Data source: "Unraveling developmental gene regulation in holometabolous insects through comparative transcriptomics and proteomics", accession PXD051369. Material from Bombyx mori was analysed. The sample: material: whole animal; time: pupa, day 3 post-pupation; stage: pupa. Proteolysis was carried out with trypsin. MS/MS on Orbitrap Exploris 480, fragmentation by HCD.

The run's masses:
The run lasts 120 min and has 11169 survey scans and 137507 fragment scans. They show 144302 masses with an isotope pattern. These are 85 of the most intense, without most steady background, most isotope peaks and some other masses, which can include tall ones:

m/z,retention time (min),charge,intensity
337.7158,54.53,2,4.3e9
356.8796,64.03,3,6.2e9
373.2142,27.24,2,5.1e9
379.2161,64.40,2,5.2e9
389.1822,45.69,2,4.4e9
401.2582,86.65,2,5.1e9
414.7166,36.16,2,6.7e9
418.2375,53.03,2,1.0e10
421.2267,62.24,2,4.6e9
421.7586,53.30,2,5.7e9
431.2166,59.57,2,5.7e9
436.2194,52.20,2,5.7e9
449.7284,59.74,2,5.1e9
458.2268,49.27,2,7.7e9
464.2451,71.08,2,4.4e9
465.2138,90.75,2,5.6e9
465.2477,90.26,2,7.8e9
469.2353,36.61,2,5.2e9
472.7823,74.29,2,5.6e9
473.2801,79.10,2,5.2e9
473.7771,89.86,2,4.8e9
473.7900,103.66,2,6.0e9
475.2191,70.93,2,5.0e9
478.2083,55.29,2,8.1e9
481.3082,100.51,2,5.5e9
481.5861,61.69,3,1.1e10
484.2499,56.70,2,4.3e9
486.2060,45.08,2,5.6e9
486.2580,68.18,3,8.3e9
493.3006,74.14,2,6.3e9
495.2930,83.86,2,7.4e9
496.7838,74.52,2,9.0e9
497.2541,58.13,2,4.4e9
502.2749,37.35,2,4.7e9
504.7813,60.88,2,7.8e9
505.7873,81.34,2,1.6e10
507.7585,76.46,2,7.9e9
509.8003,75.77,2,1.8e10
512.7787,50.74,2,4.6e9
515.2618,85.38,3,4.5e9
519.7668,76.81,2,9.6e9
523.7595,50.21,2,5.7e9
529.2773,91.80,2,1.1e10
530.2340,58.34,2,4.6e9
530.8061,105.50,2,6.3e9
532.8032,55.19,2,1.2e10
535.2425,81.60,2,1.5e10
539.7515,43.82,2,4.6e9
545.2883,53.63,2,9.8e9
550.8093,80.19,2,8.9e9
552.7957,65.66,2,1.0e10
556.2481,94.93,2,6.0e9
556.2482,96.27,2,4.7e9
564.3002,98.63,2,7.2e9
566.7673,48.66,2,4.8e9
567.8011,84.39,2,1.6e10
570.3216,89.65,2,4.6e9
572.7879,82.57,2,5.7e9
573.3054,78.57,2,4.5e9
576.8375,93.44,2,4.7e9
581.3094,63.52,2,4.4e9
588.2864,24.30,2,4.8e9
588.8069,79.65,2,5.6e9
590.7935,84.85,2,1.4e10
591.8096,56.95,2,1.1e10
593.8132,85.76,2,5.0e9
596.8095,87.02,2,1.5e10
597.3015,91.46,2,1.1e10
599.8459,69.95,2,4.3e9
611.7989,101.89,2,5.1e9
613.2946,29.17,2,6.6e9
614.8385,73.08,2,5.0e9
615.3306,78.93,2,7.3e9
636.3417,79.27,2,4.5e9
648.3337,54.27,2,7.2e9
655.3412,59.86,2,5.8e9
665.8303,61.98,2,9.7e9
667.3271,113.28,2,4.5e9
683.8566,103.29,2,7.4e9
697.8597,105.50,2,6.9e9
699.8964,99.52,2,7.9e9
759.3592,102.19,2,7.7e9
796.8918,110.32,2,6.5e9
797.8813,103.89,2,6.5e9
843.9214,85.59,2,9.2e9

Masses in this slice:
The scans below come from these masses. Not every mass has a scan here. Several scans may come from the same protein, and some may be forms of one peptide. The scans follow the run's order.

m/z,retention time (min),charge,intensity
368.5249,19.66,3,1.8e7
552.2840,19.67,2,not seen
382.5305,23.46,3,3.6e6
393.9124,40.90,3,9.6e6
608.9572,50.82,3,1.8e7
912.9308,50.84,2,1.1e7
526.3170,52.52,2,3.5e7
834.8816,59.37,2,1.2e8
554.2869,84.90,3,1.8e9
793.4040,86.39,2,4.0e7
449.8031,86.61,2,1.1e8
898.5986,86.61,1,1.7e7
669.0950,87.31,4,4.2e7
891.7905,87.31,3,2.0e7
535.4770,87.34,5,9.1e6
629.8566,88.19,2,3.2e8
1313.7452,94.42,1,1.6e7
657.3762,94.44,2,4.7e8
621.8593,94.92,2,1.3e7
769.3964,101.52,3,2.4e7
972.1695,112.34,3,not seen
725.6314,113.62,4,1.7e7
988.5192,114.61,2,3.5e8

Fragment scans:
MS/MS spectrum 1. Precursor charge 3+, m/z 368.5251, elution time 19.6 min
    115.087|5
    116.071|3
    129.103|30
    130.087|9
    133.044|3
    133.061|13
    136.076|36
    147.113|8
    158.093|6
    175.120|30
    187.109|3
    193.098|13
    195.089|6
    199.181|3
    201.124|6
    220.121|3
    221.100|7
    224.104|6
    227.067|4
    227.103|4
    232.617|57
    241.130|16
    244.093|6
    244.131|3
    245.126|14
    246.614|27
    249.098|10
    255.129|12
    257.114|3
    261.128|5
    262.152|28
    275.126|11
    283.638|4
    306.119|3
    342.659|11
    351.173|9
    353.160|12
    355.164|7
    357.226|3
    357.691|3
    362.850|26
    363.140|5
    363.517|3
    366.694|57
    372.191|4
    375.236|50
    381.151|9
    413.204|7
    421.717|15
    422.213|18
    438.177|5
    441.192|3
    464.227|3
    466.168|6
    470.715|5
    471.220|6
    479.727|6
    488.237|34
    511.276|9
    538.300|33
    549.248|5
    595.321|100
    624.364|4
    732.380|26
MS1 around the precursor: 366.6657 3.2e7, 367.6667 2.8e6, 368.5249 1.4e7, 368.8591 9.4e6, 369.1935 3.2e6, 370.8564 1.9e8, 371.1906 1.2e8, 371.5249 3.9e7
Top hit: KDQHGYISR (0.99)
Protein: Heat shock protein hsp 19.9 (Hsp19.9, Q5R1P7)
Fragment assignments: 595.32: y5, 366.69: y6²⁺, 375.24: y3, 136.08: Imm-Y, 488.24: y8²⁺, 538.30: y4, 175.12: y1, 262.15: y2, 246.61: b4-NH3²⁺, 362.85: precursor-NH3³⁺, 732.38: y6, 422.21: y7-NH3²⁺, 421.72: b7²⁺, 245.13: y2-NH3, 255.13: b4²⁺, 275.13: b5-NH3²⁺, 381.15: int. DQH, 355.16: b3-NH3, 244.09: int. DQ, 479.73: y8-NH3²⁺, 201.12: int. IS, 195.09: int. HG, 158.09: y1-NH3, 438.18: int. DQHG, 549.25: b5-NH3, 283.64: b5²⁺, 372.19: b3, 227.10: b2-NH3, 244.13: b2, 357.23: y3-H2O, 357.69: y6-H2O²⁺

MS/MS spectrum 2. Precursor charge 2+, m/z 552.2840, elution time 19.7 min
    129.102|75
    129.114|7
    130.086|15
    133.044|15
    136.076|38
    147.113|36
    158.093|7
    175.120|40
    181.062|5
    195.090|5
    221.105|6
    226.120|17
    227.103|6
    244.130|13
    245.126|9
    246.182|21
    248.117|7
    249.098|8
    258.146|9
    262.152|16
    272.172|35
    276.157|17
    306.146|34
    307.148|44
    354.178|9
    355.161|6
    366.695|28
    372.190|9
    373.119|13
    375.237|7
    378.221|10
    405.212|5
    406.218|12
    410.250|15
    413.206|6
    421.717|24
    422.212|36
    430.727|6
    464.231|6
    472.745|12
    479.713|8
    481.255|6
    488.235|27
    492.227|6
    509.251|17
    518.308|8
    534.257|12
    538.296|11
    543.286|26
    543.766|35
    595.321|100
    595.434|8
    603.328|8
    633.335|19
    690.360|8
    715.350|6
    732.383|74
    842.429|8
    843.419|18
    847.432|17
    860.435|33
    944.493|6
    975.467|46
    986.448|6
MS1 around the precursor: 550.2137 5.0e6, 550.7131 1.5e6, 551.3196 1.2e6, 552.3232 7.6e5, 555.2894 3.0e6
The same neutral mass as scan 1, at another charge and at about the same time. The peaks in common include scan 1's y1, y2, y3, y4, y5, y6, y6²⁺ and y8²⁺.
Top hit: KDQHGYISR (0.99)
Protein: Heat shock protein hsp 19.9 (Hsp19.9, Q5R1P7)
Fragment assignments: 595.32: y5, 732.38: y6, 975.47: y8, 175.12: y1, 136.08: Imm-Y, 422.21: y7-NH3²⁺, 543.77: precursor-NH3²⁺, 860.44: y7, 366.70: y6²⁺, 488.24: y8²⁺, 543.29: precursor-H2O²⁺, 421.72: b7²⁺, 843.42: y7-NH3, 509.25: b4, 226.12: b2-H2O, 262.15: y2, 244.13: b2, 538.30: y4, 372.19: b3, 354.18: b3-H2O, 245.13: y2-NH3, 842.43: b7, 158.09: y1-NH3, 375.24: y3, 129.11: Imm-R, 227.10: b2-NH3, 481.26: a4, 430.73: y7²⁺, 413.21: b7-NH3²⁺, 715.35: y6-NH3, 492.23: b4-NH3, 355.16: b3-NH3, 195.09: int. HG

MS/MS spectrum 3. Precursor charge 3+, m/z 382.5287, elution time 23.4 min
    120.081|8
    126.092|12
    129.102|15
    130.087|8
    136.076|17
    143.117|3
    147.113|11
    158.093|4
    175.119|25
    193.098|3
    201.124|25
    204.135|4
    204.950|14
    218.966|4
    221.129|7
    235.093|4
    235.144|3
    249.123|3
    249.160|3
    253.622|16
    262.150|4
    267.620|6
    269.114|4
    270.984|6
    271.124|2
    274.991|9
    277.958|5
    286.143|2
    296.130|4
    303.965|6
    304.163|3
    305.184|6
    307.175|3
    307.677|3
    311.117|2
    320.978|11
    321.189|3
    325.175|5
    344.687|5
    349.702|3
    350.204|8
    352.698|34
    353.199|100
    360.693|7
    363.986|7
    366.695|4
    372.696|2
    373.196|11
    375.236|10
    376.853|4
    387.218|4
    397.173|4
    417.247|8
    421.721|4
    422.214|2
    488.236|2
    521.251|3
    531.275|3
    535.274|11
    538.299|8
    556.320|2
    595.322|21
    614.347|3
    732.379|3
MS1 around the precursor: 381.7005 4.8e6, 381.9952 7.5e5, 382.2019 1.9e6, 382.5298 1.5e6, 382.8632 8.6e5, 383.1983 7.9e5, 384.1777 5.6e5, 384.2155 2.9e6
Compared with scan 1, this peptide measures about 42.01 Da heavier. The peaks in common include that scan's y1, y2, y3, y4, y5, y6, y6²⁺ and y8²⁺. Moved by the same mass: that scan's b2 to 286.14.
Top hit: [Acetyl]-KDQHGYISR (0.65)
Protein: Heat shock protein hsp 19.9 (Hsp19.9, Q5R1P7), if the peptide is right
Fragment assignments: 175.12: y1, 595.32: y5, 136.08: Imm-Y, 375.24: y3, 538.30: y4, 267.62: b4-NH3²⁺, 269.11: b2-NH3, 262.15: y2, 158.09: y1-NH3, 366.70: y6²⁺, 397.17: b3-NH3, 296.13: b5-NH3²⁺, 376.85: precursor-NH3³⁺, 421.72: y7-H2O²⁺, 143.12: a1, 732.38: y6, 422.21: y7-NH3²⁺, 286.14: b2, 488.24: y8²⁺

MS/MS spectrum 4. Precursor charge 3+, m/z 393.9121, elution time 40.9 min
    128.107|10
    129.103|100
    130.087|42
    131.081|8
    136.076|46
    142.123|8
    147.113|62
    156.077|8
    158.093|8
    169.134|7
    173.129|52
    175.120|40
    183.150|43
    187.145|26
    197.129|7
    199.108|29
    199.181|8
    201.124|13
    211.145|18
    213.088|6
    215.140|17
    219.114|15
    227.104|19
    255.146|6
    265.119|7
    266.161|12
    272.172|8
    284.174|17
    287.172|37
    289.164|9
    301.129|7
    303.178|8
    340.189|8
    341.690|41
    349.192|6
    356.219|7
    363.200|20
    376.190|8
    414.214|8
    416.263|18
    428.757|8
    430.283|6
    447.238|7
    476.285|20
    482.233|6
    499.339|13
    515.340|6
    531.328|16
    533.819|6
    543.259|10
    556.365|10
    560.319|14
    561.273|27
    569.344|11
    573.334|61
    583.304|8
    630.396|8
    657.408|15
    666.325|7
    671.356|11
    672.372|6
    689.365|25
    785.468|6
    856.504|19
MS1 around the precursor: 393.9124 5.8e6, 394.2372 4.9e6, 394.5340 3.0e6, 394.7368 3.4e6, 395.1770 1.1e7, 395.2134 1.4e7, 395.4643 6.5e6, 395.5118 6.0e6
Top hit: IPIAQTGPVRK (0.99)
Protein: Heat shock protein hsp 19.9 (Hsp19.9, Q5R1P7)
Fragment assignments: 129.10: y1-H2O, 147.11: y1, 183.15: a2, 130.09: y1-NH3, 856.50: y8, 211.15: b2, 657.41: y6, 499.34: y4, 556.37: y5, 428.76: y8²⁺, 356.22: y10³⁺, 533.82: y10²⁺, 785.47: y7

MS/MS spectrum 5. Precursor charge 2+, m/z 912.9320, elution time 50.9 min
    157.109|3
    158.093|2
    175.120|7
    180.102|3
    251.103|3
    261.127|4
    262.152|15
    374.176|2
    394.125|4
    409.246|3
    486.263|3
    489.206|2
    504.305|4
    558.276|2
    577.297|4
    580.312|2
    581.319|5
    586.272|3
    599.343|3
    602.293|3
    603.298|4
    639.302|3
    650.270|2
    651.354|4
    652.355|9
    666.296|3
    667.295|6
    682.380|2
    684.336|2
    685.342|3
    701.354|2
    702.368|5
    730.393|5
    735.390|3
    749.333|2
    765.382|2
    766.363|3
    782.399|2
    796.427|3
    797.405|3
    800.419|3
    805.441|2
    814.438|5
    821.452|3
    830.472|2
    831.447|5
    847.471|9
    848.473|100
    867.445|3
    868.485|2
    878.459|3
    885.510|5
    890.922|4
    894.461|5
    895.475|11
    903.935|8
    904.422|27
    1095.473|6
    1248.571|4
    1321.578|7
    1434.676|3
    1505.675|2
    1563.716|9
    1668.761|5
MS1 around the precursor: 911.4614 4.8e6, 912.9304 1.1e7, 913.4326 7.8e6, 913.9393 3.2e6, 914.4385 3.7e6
Top hit: RYALPEGC[Carbamidomethyl]TAESVESR (0.99)
Protein: Heat shock protein hsp 19.9 (Hsp19.9, Q5R1P7)
Fragment assignments: 904.42: precursor-NH3²⁺, 262.15: y2, 1563.72: b14, 903.94: precursor-H2O²⁺, 175.12: y1, 1321.58: y12, 1095.47: y10, 730.39: b6, 1668.76: y15, 577.30: y5, 1248.57: b11, 157.11: y1-H2O, 1434.68: b13, 158.09: y1-NH3

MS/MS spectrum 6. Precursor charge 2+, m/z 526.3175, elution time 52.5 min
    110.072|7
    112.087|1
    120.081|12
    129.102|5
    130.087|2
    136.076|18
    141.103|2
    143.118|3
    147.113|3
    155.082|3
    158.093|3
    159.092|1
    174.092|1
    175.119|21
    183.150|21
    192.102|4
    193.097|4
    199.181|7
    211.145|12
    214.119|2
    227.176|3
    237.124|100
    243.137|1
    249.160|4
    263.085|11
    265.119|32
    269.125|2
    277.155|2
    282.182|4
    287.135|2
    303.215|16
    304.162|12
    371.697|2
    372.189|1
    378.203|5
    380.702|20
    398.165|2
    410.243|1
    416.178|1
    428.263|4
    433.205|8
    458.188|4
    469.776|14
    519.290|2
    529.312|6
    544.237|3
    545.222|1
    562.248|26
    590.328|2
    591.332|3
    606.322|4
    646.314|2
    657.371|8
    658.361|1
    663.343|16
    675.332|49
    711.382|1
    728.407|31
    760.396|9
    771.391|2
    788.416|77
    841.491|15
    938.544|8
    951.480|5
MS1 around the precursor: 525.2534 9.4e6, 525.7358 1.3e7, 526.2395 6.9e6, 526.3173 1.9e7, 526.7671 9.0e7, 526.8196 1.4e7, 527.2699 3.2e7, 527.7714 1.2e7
Compared with scan 4, this peptide measures about 128.09 Da lighter. The peaks in common include scan 4's b2. Shifted by that mass, divided by the ion's charge: that scan's y5 to 428.26 (y4 here), y6 to 529.31 (y5 here), y7 to 657.37 (y6 here), y8 to 728.41 (y7 here), y10²⁺ to 469.78 (y9²⁺ here).
Top hit: IPIAQTGPVR (0.99)
Protein: Heat shock protein hsp 19.9 (Hsp19.9, Q5R1P7)
Fragment assignments: 728.41: y7, 183.15: a2, 175.12: y1, 841.49: y8, 469.78: y9²⁺, 211.15: b2, 657.37: y6, 938.54: y9, 529.31: y5, 282.18: int. PIA, 428.26: y4, 158.09: y1-NH3, 287.14: int. QTG, 269.13: int. QTG-H2O, 112.09: Imm-R-NH3, 711.38: y7-NH3, 410.24: int. PIAQ
Probable second peptide in the scan: TYLIEEER/2 at m/z 526.77, with 265.12: b2, 304.16: y2, 378.20: b3, 433.21: y3, 562.25: y4, 675.33: y5, 788.42: y6, 951.48: y7

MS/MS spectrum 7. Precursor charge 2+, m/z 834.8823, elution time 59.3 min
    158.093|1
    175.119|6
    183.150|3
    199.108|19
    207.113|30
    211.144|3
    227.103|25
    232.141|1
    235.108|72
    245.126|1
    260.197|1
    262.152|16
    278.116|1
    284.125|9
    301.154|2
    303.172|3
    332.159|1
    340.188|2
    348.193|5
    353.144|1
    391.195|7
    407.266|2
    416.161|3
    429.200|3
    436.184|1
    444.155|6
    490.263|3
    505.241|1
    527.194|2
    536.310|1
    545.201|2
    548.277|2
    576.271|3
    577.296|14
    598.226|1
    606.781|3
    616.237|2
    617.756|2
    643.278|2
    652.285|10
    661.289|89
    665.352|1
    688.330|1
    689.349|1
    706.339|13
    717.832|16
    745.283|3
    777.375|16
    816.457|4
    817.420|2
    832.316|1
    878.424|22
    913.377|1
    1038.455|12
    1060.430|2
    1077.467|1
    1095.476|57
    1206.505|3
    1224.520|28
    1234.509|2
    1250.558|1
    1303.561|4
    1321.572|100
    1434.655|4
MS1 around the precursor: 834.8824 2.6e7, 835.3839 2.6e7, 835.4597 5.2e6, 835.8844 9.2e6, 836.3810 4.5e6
Compared with scan 5, this peptide measures about 156.10 Da lighter. Shared peaks include scan 5's y1, y2, y5, y10 and y12.
Top hit: YALPEGC[Carbamidomethyl]TAESVESR (0.99)
Protein: Heat shock protein hsp 19.9 (Hsp19.9, Q5R1P7)
Fragment assignments: 1321.57: y12, 661.29: y12²⁺, 235.11: b2, 1095.48: y10, 207.11: a2, 1224.52: y11, 227.10: int. PE, 878.42: y8, 199.11: int. PE-CO, 262.15: y2, 717.83: y13²⁺, 777.38: y7, 577.30: y5, 706.34: y6, 1038.46: y9, 652.29: y12-H2O²⁺, 284.13: int. PEG, 391.20: y3, 444.16: int. PEGC[Carbamidomethyl], 175.12: y1, 348.19: b3, 1303.56: y12-H2O, 1434.66: y13, 1206.51: y11-H2O, 490.26: y4, 211.14: int. LP, 183.15: int. LP-CO, 616.24: int. PEGC[Carbamidomethyl]TA, 340.19: int. LPE, 545.20: int. PEGC[Carbamidomethyl]T, 1077.47: y10-H2O, 688.33: y6-H2O, 245.13: y2-NH3, 158.09: y1-NH3

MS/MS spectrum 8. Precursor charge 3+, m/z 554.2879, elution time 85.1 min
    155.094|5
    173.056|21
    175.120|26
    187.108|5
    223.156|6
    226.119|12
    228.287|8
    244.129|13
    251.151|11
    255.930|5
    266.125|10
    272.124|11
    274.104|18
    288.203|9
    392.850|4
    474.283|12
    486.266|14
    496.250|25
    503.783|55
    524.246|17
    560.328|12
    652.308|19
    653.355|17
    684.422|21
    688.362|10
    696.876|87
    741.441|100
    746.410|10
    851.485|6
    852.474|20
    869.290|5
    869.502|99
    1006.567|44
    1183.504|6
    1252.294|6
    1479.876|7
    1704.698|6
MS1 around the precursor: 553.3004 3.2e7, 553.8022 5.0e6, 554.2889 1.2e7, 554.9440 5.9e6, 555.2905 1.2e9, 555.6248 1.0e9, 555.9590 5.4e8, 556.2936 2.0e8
Top hit: unidentified

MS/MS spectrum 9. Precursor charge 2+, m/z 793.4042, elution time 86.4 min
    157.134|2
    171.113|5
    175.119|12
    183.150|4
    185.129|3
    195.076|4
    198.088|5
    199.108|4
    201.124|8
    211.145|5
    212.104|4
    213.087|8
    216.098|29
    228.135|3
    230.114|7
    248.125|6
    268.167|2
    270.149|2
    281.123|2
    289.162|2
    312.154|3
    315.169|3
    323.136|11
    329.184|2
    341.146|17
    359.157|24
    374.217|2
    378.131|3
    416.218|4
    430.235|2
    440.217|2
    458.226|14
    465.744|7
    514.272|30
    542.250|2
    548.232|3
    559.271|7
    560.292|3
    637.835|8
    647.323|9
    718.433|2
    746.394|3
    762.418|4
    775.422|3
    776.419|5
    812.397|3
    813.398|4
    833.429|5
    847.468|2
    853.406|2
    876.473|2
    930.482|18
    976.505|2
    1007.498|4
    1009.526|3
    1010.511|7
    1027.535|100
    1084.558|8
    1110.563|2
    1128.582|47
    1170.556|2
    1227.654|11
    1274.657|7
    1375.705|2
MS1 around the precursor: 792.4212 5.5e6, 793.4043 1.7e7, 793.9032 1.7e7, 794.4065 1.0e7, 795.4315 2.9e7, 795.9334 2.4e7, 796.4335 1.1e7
Top hit: [Acetyl]-TSQVTPPSVSWAQR (0.99)
Protein: CS domain-containing protein (101746199, A0A8R2ANE1)
Fragment assignments: 1027.54: y9, 1128.58: y10, 514.27: y9²⁺, 216.10: int. SQ, 359.16: b3, 930.48: y8, 341.15: b3-H2O, 458.23: b4, 175.12: y1, 1227.65: y11, 647.32: y5, 201.12: int. VT, 213.09: b2-H2O, 1010.51: y9-NH3, 559.27: b5, 465.74: y8²⁺, 833.43: y7, 171.11: int. TP-CO, 198.09: int. SQ-H2O, 199.11: int. TP, 416.22: int. SQVT, 746.39: y6, 560.29: y4, 1009.53: y9-H2O, 228.14: int. QV, 315.17: int. SQV, 1110.56: y10-H2O, 374.22: y3, 329.18: int. QVT, 440.22: b4-H2O, 542.25: b5-NH3

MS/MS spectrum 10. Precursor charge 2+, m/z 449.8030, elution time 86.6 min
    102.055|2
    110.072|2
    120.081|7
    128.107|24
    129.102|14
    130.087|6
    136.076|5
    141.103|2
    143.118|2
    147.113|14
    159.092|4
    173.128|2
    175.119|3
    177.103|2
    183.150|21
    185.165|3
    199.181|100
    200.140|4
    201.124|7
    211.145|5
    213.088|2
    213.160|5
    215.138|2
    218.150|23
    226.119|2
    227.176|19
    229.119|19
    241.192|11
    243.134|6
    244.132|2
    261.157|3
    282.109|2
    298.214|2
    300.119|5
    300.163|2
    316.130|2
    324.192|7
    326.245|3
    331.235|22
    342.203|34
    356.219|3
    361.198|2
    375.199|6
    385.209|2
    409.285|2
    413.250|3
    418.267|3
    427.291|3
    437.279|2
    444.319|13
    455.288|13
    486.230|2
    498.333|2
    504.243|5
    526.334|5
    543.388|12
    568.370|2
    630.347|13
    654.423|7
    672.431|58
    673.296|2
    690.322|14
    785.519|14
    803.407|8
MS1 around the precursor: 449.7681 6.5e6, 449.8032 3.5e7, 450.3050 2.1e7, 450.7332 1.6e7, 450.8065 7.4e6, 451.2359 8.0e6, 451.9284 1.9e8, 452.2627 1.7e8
Top hit: LIEVLLAK (0.99)
Protein: CS domain-containing protein (101746199, A0A8R2ANE1)
Fragment assignments: 199.18: a2, 672.43: y6, 342.20: int. IEV, 218.15: y2, 331.24: y3, 227.18: b2, 229.12: int. EV, 129.10: y1-H2O, 785.52: y7, 147.11: y1, 444.32: y4, 455.29: b4, 543.39: y5, 654.42: y6-H2O, 201.12: y2-NH3, 324.19: int. IEV-H2O, 130.09: y1-NH3, 243.13: int. IE, 213.16: int. VL, 200.14: y2-H2O, 185.17: int. VL-CO, 427.29: y4-NH3, 356.22: b3, 326.25: int. VLL, 437.28: b4-H2O, 215.14: int. IE-CO, 298.21: int. LLA, 102.06: Imm-E, 568.37: b5

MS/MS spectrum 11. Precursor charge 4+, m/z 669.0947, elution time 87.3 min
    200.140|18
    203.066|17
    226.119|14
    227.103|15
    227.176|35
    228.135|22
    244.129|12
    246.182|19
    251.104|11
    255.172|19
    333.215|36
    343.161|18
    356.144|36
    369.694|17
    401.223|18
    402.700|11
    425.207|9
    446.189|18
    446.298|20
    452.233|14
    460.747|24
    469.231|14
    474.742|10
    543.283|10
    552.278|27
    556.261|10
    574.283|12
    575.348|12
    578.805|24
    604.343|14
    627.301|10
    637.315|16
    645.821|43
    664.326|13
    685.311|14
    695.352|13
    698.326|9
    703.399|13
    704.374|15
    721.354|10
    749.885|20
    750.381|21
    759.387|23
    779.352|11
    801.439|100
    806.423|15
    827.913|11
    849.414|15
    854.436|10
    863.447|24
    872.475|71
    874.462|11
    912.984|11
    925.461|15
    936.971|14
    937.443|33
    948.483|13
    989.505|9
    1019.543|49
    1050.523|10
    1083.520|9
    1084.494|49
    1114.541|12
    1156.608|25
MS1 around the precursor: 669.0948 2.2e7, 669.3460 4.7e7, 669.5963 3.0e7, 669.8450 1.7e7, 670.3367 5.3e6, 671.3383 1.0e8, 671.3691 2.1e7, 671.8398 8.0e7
Top hit: SDKDKFQVNLDVQHFAPEEISVK (0.99)
Protein: Heat shock protein hsp 19.9 (Hsp19.9, Q5R1P7)
Fragment assignments: 801.44: y7, 872.48: y8, 1019.54: y9, 645.82: b11²⁺, 356.14: int. PEE, 333.22: y3, 552.28: b14³⁺, 1156.61: y10, 863.45: y15²⁺, 578.81: y10²⁺, 759.39: b13²⁺, 228.14: int. QV, 750.38: b13-H2O²⁺, 749.89: y13²⁺, 446.30: y4, 246.18: y2, 200.14: int. QV-CO, 446.19: b4, 343.16: int. NLD, 401.22: y7²⁺, 203.07: b2, 637.32: b11-NH3²⁺, 806.42: y14²⁺, 227.10: int. PE, 849.41: b7, 936.97: b16²⁺, 469.23: int. PEEI, 948.48: b8, 695.35: b12²⁺, 1114.54: b19²⁺, 575.35: y5, 244.13: int. DK, 574.28: b5, 912.98: y16²⁺, 827.91: b14²⁺, 854.44: y15-H2O²⁺, 556.26: int. PEEIS, 721.35: b6, 474.74: b8²⁺, 425.21: b7²⁺

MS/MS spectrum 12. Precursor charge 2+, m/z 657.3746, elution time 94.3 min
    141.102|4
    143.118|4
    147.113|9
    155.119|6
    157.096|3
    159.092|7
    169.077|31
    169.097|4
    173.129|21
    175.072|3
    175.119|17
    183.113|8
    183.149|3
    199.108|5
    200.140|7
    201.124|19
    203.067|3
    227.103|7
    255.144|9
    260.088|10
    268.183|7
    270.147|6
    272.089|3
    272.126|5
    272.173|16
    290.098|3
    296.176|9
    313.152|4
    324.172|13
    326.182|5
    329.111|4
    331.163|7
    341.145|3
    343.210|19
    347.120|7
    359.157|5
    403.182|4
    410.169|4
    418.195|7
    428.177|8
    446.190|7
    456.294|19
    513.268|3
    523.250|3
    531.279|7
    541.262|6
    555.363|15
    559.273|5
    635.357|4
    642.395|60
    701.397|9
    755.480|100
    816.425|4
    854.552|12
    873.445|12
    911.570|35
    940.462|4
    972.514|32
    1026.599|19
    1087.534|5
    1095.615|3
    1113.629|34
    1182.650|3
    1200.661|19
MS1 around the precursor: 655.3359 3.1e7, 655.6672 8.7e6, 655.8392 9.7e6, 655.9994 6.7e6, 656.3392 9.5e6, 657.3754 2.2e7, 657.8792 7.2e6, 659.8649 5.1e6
Top hit: LSSDGVLSVIAPR (0.99)
Protein: Heat shock protein hsp 19.9 (Hsp19.9, Q5R1P7)
Fragment assignments: 755.48: y7, 642.40: y6, 911.57: y9, 1113.63: y11, 173.13: a2, 456.29: y4, 1200.66: y12, 201.12: b2, 343.21: y3, 1026.60: y10, 175.12: y1, 272.17: y2, 555.36: y5, 854.55: y8, 260.09: int. SDG, 255.14: y2-NH3, 183.11: b2-H2O, 531.28: a6, 347.12: int. SSDG, 270.15: b3-H2O, 541.26: b6-H2O, 359.16: int. SDGV, 559.27: b6, 272.13: int. DGV, 326.18: y3-NH3, 403.18: b4, 169.10: int. AP, 141.10: int. AP-CO, 203.07: int. SD, 1182.65: y12-H2O, 290.10: int. SSD, 272.09: int. SSD-H2O, 175.07: int. SS, 1095.62: y11-H2O, 157.10: int. GV

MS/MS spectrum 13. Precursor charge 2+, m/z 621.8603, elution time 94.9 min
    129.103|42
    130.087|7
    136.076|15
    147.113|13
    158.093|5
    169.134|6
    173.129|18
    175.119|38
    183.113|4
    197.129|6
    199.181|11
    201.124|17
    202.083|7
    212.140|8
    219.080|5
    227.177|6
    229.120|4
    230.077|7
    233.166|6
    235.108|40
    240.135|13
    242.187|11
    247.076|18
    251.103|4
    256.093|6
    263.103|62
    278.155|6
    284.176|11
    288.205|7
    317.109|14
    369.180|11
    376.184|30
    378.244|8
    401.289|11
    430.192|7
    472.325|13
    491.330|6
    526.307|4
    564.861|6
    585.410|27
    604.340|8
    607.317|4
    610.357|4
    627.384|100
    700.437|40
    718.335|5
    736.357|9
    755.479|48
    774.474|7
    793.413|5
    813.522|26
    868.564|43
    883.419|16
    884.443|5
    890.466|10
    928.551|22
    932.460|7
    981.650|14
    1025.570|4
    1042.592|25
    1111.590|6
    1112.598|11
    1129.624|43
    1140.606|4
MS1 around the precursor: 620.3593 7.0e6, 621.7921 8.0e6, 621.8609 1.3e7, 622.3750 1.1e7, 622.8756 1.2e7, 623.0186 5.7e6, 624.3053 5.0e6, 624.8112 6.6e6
Top hit: ISNDLDLALIR (0.99)
Protein: Arf-GAP with coiled-coil, ANK repeat and PH domain-containing protein 2 (A0A8R2QTM4)
Fragment assignments: 1129.62: y10, 700.44: y6, 175.12: y1, 585.41: y5, 813.52: y7, 1042.59: y9, 928.55: y8, 173.13: a2, 201.12: b2, 317.11: int. SND, 472.33: y4, 401.29: y3, 1112.60: y10-NH3, 430.19: b4, 288.21: y2, 158.09: y1-NH3, 183.11: b2-H2O, 1025.57: y9-NH3

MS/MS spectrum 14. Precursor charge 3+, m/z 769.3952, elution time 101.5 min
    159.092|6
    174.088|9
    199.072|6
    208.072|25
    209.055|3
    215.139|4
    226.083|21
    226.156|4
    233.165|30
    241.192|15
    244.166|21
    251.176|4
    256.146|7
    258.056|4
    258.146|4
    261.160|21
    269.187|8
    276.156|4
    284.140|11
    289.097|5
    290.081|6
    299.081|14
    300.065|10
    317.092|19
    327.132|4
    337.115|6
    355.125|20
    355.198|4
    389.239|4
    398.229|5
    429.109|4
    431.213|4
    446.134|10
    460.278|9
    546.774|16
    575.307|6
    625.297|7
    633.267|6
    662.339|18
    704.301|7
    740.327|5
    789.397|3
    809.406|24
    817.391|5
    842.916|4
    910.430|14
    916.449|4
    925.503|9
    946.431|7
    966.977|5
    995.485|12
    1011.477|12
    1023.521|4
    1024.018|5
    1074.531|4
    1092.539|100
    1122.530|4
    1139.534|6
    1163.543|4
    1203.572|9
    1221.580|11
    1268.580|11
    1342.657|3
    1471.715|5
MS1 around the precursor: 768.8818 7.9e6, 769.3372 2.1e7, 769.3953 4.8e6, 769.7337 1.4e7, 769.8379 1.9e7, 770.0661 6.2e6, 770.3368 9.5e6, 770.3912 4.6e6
Top hit: IFLTFNVEC[Carbamidomethyl]EKPDINIEPK (0.90)
Protein: CS domain-containing protein (101746199, A0A8R2ANE1)
Fragment assignments: 233.17: a2, 261.16: b2, 244.17: y2, 925.50: y8, 1024.02: y17²⁺ isotope, 966.98: y16²⁺, 1471.72: y12, 916.45: y15²⁺, 1023.52: y17²⁺, 355.20: y3-H2O, 842.92: y14²⁺, 226.16: y2-H2O, 1342.66: y11

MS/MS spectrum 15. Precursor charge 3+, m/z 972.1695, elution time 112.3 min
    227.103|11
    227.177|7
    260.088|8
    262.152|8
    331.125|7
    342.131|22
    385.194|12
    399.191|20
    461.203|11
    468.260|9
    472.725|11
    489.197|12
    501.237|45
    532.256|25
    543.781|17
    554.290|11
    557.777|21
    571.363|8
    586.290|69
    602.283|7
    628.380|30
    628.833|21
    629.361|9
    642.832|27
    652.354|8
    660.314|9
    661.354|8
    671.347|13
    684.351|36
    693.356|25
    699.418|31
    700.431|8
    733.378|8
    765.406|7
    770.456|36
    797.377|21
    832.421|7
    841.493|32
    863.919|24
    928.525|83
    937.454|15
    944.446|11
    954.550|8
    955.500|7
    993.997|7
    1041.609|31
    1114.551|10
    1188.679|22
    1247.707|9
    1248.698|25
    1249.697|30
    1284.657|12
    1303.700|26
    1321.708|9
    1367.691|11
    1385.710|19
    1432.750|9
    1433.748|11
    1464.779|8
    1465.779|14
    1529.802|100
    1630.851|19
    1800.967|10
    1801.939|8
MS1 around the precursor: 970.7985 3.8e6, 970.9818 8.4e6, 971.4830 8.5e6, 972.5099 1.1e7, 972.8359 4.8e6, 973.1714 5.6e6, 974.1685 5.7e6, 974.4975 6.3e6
Top hit: RLM[Oxidation]DQHFGLGLTPEDFLSAAAGPLVSR (0.99)
Protein: Heat shock protein hsp 19.9 (Hsp19.9, Q5R1P7)
Fragment assignments: 1529.80: y15, 928.53: y10, 586.29: b10²⁺, 501.24: b8²⁺, 684.35: b12-H2O²⁺, 770.46: y8, 841.49: y9, 699.42: y7, 1041.61: y11, 628.38: y6, 642.83: b11²⁺, 1303.70: y13, 532.26: b4, 693.36: b12²⁺, 863.92: b15²⁺, 1188.68: y12, 342.13: int. PED, 557.78: b9²⁺, 797.38: b6, 399.19: b6²⁺, 1385.71: b12, 1630.85: y16, 937.45: b16²⁺, 489.20: int. PEDF, 1284.66: b11, 944.45: b7, 1433.75: y14 isotope, 472.73: b7²⁺, 1367.69: b12-H2O, 227.10: int. PE, 1800.97: y18, 1114.55: b9, 1321.71: b12-CH4SO, 1432.75: y14, 468.26: b4-CH4SO, 660.31: b5, 571.36: y5, 262.15: y2, 733.38: b6-CH4SO, 652.35: y13²⁺, 765.41: y15²⁺, 994.00: b17²⁺, 602.28: int. PEDFL

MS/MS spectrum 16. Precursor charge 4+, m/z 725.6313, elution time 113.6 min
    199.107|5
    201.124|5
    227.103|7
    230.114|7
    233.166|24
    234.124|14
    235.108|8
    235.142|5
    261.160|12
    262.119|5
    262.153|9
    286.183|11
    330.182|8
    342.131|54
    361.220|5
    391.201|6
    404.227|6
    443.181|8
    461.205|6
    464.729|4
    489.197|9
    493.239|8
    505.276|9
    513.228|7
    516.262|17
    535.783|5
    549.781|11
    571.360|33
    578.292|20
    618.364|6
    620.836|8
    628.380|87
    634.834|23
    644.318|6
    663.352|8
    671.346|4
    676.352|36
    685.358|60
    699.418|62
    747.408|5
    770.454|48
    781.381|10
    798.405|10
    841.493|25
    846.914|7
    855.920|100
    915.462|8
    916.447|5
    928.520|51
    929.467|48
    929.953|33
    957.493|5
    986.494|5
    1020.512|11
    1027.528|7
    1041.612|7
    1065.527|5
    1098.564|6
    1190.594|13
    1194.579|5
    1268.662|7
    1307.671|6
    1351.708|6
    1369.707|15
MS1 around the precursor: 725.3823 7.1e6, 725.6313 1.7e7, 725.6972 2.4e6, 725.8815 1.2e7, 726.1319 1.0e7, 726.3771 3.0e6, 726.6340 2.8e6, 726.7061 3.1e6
Top hit: RLMDQHFGLGLTPEDFLSAAAGPLVSR isolated at M+1 (0.99)
Protein: Heat shock protein hsp 19.9 (Hsp19.9, Q5R1P7)
Fragment assignments: 855.92: b15²⁺, 628.38: y6, 699.42: y7, 685.36: b12²⁺, 342.13: int. PED, 928.52: y10, 770.45: y8, 676.35: b12-H2O²⁺, 571.36: y5, 841.49: y9, 233.17: int. FL-CO, 634.83: b11²⁺, 578.29: b10²⁺, 516.26: b4, 1369.71: b12, 261.16: int. FL, 1020.51: b18-H2O²⁺, 549.78: b9²⁺, 286.18: y5²⁺, 798.41: b14²⁺, 781.38: b6, 262.15: y2, 489.20: int. PEDF, 493.24: b8²⁺, 443.18: int. TPED, 227.10: int. PE, 1268.66: b11, 1041.61: y11, 846.91: b15-H2O²⁺, 230.11: int. SAA, 1351.71: b12-H2O, 644.32: b5, 1098.56: b9, 361.22: y3, 199.11: int. TP, 201.12: int. LS, 464.73: b7²⁺

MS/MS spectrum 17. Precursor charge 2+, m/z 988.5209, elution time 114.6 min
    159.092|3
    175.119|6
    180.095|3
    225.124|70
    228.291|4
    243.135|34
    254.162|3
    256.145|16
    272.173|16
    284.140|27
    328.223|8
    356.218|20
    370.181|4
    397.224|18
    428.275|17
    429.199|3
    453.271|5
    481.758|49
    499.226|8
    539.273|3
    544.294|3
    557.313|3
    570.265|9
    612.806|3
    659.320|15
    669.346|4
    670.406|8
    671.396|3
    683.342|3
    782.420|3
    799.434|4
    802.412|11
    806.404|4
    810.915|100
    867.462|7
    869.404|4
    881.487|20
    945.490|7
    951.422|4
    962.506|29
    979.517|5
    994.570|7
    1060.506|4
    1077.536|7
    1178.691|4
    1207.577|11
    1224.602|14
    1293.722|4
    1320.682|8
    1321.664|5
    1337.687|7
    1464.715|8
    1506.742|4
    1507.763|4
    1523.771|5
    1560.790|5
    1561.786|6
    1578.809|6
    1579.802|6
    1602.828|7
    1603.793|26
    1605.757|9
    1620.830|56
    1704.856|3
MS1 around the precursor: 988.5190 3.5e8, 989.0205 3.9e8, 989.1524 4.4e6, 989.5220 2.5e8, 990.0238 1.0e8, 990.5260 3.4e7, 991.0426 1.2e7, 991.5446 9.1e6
Top hit: [Acetyl]-SLIPWLFDYEIERPR (0.99)
Protein: Heat shock protein hsp 19.9 (Hsp19.9, Q5R1P7)
Fragment assignments: 810.92: y12²⁺, 225.12: b2-H2O, 1620.83: y12, 481.76: y7²⁺, 243.14: b2, 962.51: y7, 284.14: int. PW, 1603.79: y12-NH3, 881.49: b7-H2O, 356.22: b3, 397.22: int. IPW, 428.28: y3, 256.15: int. PW-CO, 272.17: y2, 659.32: int. PWLFD, 1224.60: y9, 1207.58: y9-NH3, 802.41: y12-NH3²⁺, 328.22: a3, 670.41: y5, 945.49: y7-NH3, 1077.54: y8, 1337.69: y10, 1602.83: y12-H2O, 867.46: y13²⁺, 175.12: y1, 979.52: precursor-H2O²⁺, 453.27: b4, 1523.77: y11, 1060.51: y8-NH3, 1506.74: y11-NH3, 669.35: y10²⁺, 799.43: y6, 1704.86: b13, 612.81: y9²⁺, 544.29: int. PWLF, 557.31: y4, 539.27: y8²⁺, 254.16: y2-H2O, 782.42: y6-NH3, 159.09: Imm-W

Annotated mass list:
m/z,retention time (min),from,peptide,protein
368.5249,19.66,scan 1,KDQHGYISR,Hsp19.9
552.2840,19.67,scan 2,KDQHGYISR,Hsp19.9
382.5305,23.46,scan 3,[Acetyl]-KDQHGYISR (uncertain),"Hsp19.9, if the peptide is right"
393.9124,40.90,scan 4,IPIAQTGPVRK,Hsp19.9
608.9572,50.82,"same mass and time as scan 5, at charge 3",RYALPEGC[Carbamidomethyl]TAESVESR,Hsp19.9
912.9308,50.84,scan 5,RYALPEGC[Carbamidomethyl]TAESVESR,Hsp19.9
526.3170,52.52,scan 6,IPIAQTGPVR,Hsp19.9
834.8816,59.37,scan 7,YALPEGC[Carbamidomethyl]TAESVESR,Hsp19.9
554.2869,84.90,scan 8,unknown,-
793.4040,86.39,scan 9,[Acetyl]-TSQVTPPSVSWAQR,CS domain-containing protein (A0A8R2ANE1)
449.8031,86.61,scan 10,LIEVLLAK,CS domain-containing protein (A0A8R2ANE1)
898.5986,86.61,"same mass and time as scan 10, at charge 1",LIEVLLAK,CS domain-containing protein (A0A8R2ANE1)
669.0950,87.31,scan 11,SDKDKFQVNLDVQHFAPEEISVK,Hsp19.9
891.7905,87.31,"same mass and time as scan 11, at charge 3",SDKDKFQVNLDVQHFAPEEISVK,Hsp19.9
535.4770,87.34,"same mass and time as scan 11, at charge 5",SDKDKFQVNLDVQHFAPEEISVK,Hsp19.9
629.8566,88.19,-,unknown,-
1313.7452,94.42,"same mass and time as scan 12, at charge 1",LSSDGVLSVIAPR,Hsp19.9
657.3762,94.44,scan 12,LSSDGVLSVIAPR,Hsp19.9
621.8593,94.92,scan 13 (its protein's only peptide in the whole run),ISNDLDLALIR,"Arf-GAP with coiled-coil, ANK repeat and PH domain-containing protein 2 (A0A8R2QTM4) (rests on one peptide)"
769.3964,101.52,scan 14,IFLTFNVEC[Carbamidomethyl]EKPDINIEPK,CS domain-containing protein (A0A8R2ANE1)
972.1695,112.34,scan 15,RLM[Oxidation]DQHFGLGLTPEDFLSAAAGPLVSR,Hsp19.9
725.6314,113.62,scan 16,RLMDQHFGLGLTPEDFLSAAAGPLVSR isolated at M+1,Hsp19.9
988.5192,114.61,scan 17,[Acetyl]-SLIPWLFDYEIERPR,Hsp19.9

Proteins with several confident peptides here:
- Scans 1, 2, 4, 5, 6, 7, 11, 12, 15, 16 and 17: 9 peptides of Heat shock protein hsp 19.9 (Hsp19.9, Q5R1P7). These scans cover residues 2-43, 65-87, 103-111, 116-144 and 156-166 of its 177 residues. Scan 3 may belong here too.
- Scans 9, 10 and 14: 3 peptides of CS domain-containing protein (101746199, A0A8R2ANE1). These scans cover residues 2-15, 19-37 and 75-82 of its 157 residues.